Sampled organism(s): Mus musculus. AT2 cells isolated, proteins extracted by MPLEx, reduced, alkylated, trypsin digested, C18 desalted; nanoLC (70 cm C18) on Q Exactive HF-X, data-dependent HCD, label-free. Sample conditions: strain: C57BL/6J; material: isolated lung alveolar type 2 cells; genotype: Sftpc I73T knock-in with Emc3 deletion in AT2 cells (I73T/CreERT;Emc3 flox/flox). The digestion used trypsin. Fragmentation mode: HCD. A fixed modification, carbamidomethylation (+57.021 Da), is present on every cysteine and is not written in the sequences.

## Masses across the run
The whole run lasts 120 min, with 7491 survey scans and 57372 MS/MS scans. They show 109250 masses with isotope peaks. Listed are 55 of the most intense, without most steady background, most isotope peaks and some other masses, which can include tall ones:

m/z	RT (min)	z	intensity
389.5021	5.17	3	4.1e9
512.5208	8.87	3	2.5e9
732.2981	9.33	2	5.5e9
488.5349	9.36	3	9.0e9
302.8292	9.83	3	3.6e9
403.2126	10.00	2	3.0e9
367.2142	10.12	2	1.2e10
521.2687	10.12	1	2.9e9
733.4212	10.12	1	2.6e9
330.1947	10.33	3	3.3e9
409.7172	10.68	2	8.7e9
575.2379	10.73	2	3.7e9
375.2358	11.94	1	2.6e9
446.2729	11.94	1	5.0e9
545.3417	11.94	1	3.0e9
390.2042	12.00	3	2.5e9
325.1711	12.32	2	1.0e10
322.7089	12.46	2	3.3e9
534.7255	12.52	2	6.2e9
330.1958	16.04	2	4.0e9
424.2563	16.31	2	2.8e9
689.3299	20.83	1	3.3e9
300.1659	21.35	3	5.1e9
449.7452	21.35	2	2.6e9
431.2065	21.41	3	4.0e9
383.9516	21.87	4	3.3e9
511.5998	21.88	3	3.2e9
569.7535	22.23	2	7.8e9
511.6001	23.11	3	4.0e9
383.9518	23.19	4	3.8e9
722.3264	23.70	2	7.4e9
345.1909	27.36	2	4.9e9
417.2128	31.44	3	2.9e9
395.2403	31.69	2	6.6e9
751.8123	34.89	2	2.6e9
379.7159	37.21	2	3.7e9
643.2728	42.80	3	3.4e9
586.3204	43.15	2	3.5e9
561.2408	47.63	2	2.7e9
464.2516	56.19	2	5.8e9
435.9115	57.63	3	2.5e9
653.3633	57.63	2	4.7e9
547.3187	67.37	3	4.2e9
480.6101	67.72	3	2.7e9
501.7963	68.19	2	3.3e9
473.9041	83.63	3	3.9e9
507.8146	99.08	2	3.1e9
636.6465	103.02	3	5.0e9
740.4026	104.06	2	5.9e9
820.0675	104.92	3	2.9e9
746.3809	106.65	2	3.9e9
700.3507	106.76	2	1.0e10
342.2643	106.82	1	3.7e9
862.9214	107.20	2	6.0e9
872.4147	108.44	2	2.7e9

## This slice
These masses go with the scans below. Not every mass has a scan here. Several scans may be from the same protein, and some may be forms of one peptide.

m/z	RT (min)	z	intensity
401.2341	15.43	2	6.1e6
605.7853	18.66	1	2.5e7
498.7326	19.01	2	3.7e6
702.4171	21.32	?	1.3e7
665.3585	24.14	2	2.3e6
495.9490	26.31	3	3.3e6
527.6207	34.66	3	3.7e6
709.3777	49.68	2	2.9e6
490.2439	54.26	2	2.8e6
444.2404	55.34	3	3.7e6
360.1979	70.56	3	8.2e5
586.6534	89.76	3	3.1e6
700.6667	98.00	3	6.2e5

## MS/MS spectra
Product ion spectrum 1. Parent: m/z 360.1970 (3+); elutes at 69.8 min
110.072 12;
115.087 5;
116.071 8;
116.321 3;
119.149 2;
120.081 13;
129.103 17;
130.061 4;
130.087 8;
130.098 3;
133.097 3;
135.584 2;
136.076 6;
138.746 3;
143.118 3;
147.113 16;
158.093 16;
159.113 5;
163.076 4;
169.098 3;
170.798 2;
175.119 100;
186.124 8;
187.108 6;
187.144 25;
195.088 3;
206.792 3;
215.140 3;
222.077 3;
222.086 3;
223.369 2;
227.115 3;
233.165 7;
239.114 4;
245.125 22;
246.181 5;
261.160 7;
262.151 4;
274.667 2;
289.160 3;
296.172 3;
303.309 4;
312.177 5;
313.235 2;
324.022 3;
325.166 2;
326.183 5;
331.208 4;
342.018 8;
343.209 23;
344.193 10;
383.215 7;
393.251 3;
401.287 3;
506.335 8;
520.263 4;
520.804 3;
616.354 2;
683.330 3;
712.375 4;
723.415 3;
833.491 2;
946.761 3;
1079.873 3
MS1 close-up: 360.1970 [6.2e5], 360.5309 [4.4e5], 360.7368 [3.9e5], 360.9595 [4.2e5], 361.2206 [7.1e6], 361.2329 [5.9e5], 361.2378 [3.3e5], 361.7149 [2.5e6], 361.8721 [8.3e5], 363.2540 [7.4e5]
Ranked matches: no reliable match

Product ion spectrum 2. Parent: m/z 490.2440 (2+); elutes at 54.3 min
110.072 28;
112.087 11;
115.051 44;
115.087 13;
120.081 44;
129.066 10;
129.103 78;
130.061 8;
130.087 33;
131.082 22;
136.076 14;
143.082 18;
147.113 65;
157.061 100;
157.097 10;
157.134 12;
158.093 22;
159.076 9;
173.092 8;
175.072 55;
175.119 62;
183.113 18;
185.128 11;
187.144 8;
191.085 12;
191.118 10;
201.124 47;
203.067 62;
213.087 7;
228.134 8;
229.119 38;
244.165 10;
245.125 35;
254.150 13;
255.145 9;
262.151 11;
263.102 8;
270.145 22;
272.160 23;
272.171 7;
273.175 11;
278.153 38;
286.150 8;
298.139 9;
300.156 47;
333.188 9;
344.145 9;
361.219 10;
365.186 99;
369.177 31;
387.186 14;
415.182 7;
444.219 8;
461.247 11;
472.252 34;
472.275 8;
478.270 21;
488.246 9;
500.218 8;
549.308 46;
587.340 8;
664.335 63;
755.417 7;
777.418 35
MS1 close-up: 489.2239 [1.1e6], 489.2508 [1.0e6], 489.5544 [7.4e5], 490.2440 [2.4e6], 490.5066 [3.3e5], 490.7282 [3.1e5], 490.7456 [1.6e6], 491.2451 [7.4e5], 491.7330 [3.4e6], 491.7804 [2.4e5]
Ranked matches:
1) SDLDAISMK - high
Protein: Microtubule-actin cross-linking factor 1, isoforms 1/2/3/4 (Macf1, Q9QXZ0)
Explained peaks: 129.10 (y1-H2O); 130.09 (y1-NH3); 147.11 (y1); 175.07 (a2); 203.07 (b2); 254.15 (internal-AIS-H2O); 272.16 (internal-AIS); 278.15 (y2); 298.14 (b3-H2O); 300.16 (internal-LDA); 344.15 (internal-DLD); 365.19 (y3); 387.19 (internal-DAIS); 415.18 (internal-DLDA); 461.25 (y4-NH3); 478.27 (y4); 549.31 (y5); 664.34 (y6); 777.42 (y7)

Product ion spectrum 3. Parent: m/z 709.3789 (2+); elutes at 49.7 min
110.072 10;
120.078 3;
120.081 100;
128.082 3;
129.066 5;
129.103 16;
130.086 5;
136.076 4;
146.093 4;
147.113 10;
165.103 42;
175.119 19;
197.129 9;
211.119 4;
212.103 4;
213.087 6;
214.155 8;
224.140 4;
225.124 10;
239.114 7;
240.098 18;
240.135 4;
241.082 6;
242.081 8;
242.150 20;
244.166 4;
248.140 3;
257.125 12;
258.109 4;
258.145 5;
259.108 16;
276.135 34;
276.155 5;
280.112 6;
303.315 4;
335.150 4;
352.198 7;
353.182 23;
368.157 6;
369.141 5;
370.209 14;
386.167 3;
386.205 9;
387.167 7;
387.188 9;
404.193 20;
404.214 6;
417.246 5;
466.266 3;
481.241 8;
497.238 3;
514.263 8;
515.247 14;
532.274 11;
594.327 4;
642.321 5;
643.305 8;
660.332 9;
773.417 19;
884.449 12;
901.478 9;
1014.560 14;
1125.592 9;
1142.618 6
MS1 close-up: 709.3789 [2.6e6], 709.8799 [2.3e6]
Ranked matches:
1) FQQLQLQQQEK - high
Protein: Microtubule-actin cross-linking factor 1, isoforms 1/2/3/4 (Macf1, Q9QXZ0)
Explained peaks: 120.08 (immonium F); 129.10 (y1-H2O); 130.09 (y1-NH3); 147.11 (y1); 214.16 (internal-QL-CO); 240.10 (internal-QE-H2O); 242.15 (internal-QL); 248.14 (a2); 257.13 (internal-QQ); 258.11 (internal-QE); 258.15 (y2-H2O); 259.11 (b2-NH3); 276.14 (b2); 276.16 (y2); 368.16 (internal-QQE-H2O); 370.21 (internal-QQL); 386.17 (internal-QQE); 386.21 (y3-H2O); 387.17 (b3-NH3); 387.19 (y3-NH3); 404.19 (b3); 404.21 (y3); 514.26 (y4-H2O); 515.25 (y4-NH3); 532.27 (y4); 642.32 (y5-H2O); 643.31 (y5-NH3); 660.33 (y5); 773.42 (y6); 884.45 (y7-NH3); 901.48 (y7); 1014.56 (y8); 1125.59 (y9-NH3)

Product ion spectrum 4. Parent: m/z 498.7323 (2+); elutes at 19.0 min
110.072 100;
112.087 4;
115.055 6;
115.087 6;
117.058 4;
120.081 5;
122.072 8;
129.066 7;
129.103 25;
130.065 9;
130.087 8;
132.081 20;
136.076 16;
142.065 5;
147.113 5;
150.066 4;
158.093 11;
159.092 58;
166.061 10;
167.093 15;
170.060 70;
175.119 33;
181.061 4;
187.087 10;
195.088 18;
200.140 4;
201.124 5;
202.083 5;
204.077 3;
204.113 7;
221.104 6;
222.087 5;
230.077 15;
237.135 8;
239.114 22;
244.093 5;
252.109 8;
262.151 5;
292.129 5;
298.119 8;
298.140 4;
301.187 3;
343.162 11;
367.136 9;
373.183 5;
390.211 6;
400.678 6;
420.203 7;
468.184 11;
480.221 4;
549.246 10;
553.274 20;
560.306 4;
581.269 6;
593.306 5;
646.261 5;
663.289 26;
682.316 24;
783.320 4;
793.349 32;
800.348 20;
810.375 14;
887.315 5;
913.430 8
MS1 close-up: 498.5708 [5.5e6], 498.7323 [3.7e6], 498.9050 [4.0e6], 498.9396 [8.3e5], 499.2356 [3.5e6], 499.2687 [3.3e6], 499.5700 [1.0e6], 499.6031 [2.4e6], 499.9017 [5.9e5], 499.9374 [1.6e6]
Ranked matches:
1) WQEYQSR - high
Protein: Microtubule-actin cross-linking factor 1, isoforms 1/2/3/4 (Macf1, Q9QXZ0)
Explained peaks: 112.09 (immonium R-NH3); 136.08 (immonium Y); 158.09 (y1-NH3); 159.09 (immonium W); 175.12 (y1); 262.15 (y2); 298.12 (b2-NH3); 373.18 (y3-NH3); 390.21 (y3); 553.27 (y4); 682.32 (y5); 793.35 (y6-NH3); 810.38 (y6)

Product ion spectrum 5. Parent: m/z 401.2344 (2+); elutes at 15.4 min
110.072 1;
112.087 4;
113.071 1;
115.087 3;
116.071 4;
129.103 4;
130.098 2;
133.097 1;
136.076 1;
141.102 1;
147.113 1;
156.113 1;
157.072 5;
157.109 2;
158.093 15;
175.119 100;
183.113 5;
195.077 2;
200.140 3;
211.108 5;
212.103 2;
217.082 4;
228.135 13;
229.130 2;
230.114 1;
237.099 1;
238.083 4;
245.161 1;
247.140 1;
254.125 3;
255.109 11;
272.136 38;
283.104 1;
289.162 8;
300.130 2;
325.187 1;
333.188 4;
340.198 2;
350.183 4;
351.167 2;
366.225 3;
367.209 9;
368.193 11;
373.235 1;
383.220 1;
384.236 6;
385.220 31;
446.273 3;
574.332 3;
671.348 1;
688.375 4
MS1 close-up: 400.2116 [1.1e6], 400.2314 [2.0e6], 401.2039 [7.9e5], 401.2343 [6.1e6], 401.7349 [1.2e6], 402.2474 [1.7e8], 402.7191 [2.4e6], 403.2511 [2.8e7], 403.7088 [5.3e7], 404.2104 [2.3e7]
Ranked matches:
1) INQLSAR - medium
Protein: Microtubule-actin cross-linking factor 1, isoforms 1/2/3/4 (Macf1, Q9QXZ0), if the peptide is right
Explained peaks: 112.09 (immonium R-NH3); 157.11 (y1-H2O); 158.09 (y1-NH3); 175.12 (y1); 200.14 (a2); 211.11 (b2-NH3); 228.14 (b2); 229.13 (y2-NH3); 333.19 (y3); 446.27 (y4); 574.33 (y5); 671.35 (y6-NH3); 688.38 (y6)

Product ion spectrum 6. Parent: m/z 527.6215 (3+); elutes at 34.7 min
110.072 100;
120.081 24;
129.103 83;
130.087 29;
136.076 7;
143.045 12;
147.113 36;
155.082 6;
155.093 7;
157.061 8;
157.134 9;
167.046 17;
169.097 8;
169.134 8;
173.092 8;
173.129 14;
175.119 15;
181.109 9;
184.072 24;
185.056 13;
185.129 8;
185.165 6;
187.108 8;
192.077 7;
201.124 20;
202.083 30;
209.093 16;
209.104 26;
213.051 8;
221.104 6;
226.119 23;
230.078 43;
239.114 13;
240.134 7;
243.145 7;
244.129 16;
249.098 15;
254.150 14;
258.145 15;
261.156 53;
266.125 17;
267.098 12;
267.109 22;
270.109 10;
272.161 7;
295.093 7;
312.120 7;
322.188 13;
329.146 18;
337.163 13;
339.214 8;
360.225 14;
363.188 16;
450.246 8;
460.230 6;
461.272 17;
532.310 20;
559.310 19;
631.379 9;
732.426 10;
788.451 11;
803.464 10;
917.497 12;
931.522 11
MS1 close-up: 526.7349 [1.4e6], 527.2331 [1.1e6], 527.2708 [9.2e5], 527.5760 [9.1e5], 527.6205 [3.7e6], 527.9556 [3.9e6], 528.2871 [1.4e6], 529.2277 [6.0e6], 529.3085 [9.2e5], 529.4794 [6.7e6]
Ranked matches:
1) NDVLAHQATVATVNK - high
Protein: Microtubule-actin cross-linking factor 1, isoforms 1/2/3/4 (Macf1, Q9QXZ0)
Explained peaks: 110.07 (immonium H); 129.10 (y1-H2O); 130.09 (y1-NH3); 147.11 (y1); 155.08 (internal-AT-H2O); 157.13 (internal-LA-CO); 173.09 (internal-AT); 173.13 (internal-TV-CO); 181.11 (internal-AH-CO); 185.13 (internal-LA); 201.12 (internal-TV); 202.08 (a2); 209.10 (internal-AH); 213.05 (b2-NH3); 230.08 (b2); 243.15 (y2-H2O); 244.13 (y2-NH3); 254.15 (internal-ATV-H2O); 258.15 (y5-NH3++); 261.16 (y2); 266.13 (internal-HQ); 272.16 (internal-ATV); 312.12 (b3-NH3); 322.19 (internal-LAH); 329.15 (b3); 337.16 (internal-AHQ); 360.23 (y3); 450.25 (internal-LAHQ); 461.27 (y4); 532.31 (y5); 631.38 (y6); 732.43 (y7); 803.46 (y8); 931.52 (y9)

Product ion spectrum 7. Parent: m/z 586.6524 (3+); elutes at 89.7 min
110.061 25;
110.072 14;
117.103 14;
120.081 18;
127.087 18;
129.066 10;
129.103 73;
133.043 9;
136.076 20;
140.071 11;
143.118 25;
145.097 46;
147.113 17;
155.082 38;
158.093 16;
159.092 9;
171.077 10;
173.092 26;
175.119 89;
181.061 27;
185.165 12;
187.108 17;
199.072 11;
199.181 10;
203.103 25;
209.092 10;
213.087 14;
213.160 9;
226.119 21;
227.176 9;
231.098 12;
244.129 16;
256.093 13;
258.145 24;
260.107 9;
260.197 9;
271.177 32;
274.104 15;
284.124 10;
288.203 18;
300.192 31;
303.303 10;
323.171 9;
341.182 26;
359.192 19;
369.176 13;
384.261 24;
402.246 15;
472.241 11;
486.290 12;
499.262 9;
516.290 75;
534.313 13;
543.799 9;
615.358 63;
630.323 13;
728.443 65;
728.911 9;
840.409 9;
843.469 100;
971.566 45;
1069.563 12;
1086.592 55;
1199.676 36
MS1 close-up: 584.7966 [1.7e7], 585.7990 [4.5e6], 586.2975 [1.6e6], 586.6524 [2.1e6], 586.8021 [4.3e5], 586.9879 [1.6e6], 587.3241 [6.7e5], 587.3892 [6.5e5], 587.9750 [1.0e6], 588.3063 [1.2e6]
Ranked matches:
1) ATESGILDKDLVNNLR - high
Protein: Microtubule-actin cross-linking factor 1, isoforms 1/2/3/4 (Macf1, Q9QXZ0)
Explained peaks: 145.10 (a2); 155.08 (b2-H2O); 158.09 (y1-NH3); 173.09 (b2); 175.12 (y1); 185.17 (internal-LV-CO); 199.18 (internal-IL-CO); 203.10 (internal-TE-CO); 213.09 (internal-TE-H2O); 213.16 (internal-LV); 227.18 (internal-IL); 231.10 (internal-TE); 244.13 (internal-DK); 256.09 (internal-ESG-H2O); 258.15 (internal-SGI); 271.18 (y2-NH3); 274.10 (internal-ESG); 284.12 (b3-H2O); 288.20 (y2); 402.25 (y3); 472.24 (internal-LDKD); 486.29 (y8++); 499.26 (y4-NH3); 516.29 (y4); 543.80 (y9++); 615.36 (y5); 728.44 (y6); 728.91 (y13++); 843.47 (y7); 971.57 (y8); 1069.56 (y9-NH3); 1086.59 (y9); 1199.68 (y10)

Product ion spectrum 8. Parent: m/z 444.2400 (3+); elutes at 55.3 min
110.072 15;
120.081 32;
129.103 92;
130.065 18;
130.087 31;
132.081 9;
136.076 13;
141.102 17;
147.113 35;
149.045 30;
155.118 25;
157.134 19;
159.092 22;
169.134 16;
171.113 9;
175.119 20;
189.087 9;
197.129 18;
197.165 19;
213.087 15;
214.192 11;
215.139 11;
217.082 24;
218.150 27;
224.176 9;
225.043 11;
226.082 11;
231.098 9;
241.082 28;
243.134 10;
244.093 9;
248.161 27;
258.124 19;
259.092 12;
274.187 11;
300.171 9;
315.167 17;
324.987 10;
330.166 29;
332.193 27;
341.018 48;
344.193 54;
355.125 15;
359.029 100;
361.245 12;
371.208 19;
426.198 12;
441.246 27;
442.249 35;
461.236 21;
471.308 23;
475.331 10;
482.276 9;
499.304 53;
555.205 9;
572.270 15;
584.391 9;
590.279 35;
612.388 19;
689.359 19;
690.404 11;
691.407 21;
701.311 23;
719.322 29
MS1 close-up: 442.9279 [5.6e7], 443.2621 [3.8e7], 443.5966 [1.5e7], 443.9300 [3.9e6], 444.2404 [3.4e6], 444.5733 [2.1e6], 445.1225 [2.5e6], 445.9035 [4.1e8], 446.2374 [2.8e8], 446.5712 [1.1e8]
Ranked matches:
1) KIWALEEENAK - high
Protein: Periplakin (Ppl, Q9R269)
Explained peaks: 129.10 (y1-H2O); 130.09 (y1-NH3); 147.11 (y1); 159.09 (immonium W); 214.19 (a2); 218.15 (y2); 224.18 (b2-H2O); 315.17 (y3-NH3); 332.19 (y3); 371.21 (internal-IWA); 461.24 (y4); 471.31 (a4); 482.28 (b4-NH3); 499.30 (b4); 572.27 (y5-H2O); 584.39 (a5); 590.28 (y5); 612.39 (b5); 701.31 (y6-H2O); 719.32 (y6)

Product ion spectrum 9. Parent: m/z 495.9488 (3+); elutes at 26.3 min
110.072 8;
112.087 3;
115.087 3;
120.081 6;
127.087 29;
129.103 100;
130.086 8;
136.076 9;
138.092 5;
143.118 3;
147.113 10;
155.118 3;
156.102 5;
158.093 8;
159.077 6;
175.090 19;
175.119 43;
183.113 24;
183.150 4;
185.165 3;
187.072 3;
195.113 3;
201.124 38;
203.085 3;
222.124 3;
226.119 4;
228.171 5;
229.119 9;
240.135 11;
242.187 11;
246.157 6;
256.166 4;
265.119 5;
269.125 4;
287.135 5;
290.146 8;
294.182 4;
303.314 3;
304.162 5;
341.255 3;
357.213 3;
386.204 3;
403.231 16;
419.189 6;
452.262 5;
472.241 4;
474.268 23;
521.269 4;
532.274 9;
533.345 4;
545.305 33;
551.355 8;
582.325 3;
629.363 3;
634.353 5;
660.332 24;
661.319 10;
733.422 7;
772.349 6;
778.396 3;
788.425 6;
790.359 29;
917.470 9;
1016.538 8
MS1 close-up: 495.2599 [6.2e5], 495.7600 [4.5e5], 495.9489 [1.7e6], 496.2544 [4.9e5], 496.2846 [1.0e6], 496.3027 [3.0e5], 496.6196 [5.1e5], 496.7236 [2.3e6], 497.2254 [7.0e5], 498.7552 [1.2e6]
Ranked matches:
1) EVLKVEKDAAVER - high
Protein: Periplakin (Ppl, Q9R269)
Explained peaks: 112.09 (immonium R-NH3); 158.09 (y1-NH3); 175.12 (y1); 201.12 (a2); 229.12 (b2); 287.14 (y2-NH3); 304.16 (y2); 341.26 (internal-VLK); 357.21 (internal-KVE); 386.20 (y3-NH3); 403.23 (y3); 472.24 (internal-VEKD); 474.27 (y4); 545.31 (y5); 551.36 (b5-H2O); 629.36 (y11++); 660.33 (y6); 788.43 (y7); 917.47 (y8); 1016.54 (y9)
Probable co-eluting peptide: AMEELEDR (2+), giving 203.09 (b2); 290.15 (y2); 419.19 (y3); 532.27 (y4); 661.32 (y5); 790.36 (y6)

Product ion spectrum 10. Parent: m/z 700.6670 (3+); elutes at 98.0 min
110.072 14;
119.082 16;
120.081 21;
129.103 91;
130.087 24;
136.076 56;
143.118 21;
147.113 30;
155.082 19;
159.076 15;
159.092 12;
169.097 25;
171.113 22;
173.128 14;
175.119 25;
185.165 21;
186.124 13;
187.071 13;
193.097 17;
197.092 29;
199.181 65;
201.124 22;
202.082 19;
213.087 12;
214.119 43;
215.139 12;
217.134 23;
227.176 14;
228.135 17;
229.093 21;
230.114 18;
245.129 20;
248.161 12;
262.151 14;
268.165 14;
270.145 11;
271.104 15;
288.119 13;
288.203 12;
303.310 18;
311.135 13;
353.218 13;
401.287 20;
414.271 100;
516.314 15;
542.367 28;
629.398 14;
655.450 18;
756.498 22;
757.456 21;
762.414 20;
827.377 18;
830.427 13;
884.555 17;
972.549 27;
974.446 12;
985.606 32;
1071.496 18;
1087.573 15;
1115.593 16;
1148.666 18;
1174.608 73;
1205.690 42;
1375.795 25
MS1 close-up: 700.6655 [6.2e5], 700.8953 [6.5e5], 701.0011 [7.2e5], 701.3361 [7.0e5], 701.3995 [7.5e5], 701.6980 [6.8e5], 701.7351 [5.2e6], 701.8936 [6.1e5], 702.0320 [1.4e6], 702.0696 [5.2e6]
Ranked matches:
1) DASLTNQDALPFYTEGETK - fairly high
Protein: Microtubule-actin cross-linking factor 1, isoforms 1/2/3/4 (Macf1, Q9QXZ0)
Explained peaks: 120.08 (immonium F); 129.10 (y1-H2O); 130.09 (y1-NH3); 136.08 (immonium Y); 147.11 (y1); 159.08 (a2); 187.07 (b2); 248.16 (y2); 827.38 (y7); 974.45 (y8); 1071.50 (y9)
Probable co-eluting peptide: LLSDSQQLDILR (2+), giving 175.12 (y1); 227.18 (b2); 288.20 (y2); 401.29 (y3); 516.31 (y4); 629.40 (y5); 757.46 (y6); 972.55 (y8); 1087.57 (y9); 1174.61 (y10)

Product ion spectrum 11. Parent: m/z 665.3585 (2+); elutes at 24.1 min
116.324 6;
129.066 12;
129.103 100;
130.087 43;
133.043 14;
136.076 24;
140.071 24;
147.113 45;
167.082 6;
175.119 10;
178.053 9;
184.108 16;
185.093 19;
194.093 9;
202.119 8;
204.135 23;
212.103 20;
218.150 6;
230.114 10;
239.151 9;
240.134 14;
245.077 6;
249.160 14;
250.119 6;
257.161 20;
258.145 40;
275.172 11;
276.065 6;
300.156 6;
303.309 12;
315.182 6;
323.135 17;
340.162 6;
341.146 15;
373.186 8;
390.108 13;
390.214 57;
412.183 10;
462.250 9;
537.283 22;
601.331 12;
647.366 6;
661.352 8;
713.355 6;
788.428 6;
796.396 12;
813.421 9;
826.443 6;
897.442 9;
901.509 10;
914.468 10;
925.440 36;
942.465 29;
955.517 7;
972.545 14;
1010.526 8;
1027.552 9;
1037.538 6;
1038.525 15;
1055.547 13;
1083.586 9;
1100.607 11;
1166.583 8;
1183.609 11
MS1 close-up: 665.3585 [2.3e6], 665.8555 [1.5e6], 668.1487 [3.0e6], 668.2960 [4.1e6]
Ranked matches:
1) QTQALRDELQK - fairly high
Protein: Microtubule-actin cross-linking factor 1, isoforms 1/2/3/4 (Macf1, Q9QXZ0)
Explained peaks: 129.10 (y1-H2O); 130.09 (y1-NH3); 147.11 (y1); 202.12 (a2); 212.10 (b2-H2O); 230.11 (b2); 245.08 (internal-DE); 257.16 (y2-H2O); 258.15 (y2-NH3); 275.17 (y2); 340.16 (b3-H2O); 341.15 (b3-NH3); 412.18 (b4-NH3); 601.33 (y10++); 788.43 (y6); 796.40 (b7-NH3); 813.42 (b7); 901.51 (y7); 914.47 (a8); 925.44 (b8-NH3); 942.47 (b8); 955.52 (y8-NH3); 972.55 (y8); 1027.55 (a9); 1037.54 (b9-H2O); 1038.53 (b9-NH3); 1055.55 (b9); 1083.59 (y9-NH3); 1100.61 (y9); 1166.58 (b10-NH3); 1183.61 (b10)

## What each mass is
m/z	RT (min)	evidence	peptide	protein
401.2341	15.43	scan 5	INQLSAR (uncertain)	Macf1, if the peptide is right
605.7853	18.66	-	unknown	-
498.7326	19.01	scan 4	WQEYQSR	Macf1
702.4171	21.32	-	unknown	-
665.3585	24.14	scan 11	QTQALRDELQK	Macf1
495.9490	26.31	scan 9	EVLKVEKDAAVER	Ppl
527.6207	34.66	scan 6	NDVLAHQATVATVNK	Macf1
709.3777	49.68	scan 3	FQQLQLQQQEK	Macf1
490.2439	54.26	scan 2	SDLDAISMK	Macf1
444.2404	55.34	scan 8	KIWALEEENAK	Ppl
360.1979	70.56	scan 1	unknown	-
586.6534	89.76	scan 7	ATESGILDKDLVNNLR	Macf1
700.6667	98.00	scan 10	DASLTNQDALPFYTEGETK	Macf1

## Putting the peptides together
- Scans 2, 3, 4, 6, 7, 10 and 11: 7 peptides of Microtubule-actin cross-linking factor 1, isoforms 1/2/3/4 (Macf1, Q9QXZ0). These scans cover residues 316-322, 1106-1114, 1908-1923, 3025-3043, 3838-3848, 4164-4174 and 6227-6241 of its 7354 residues. Scan 5 may belong here too.
- Scans 8 and 9: 2 peptides of Periplakin (Ppl, Q9R269). These scans cover residues 1114-1126 and 1155-1165 of its 1755 residues.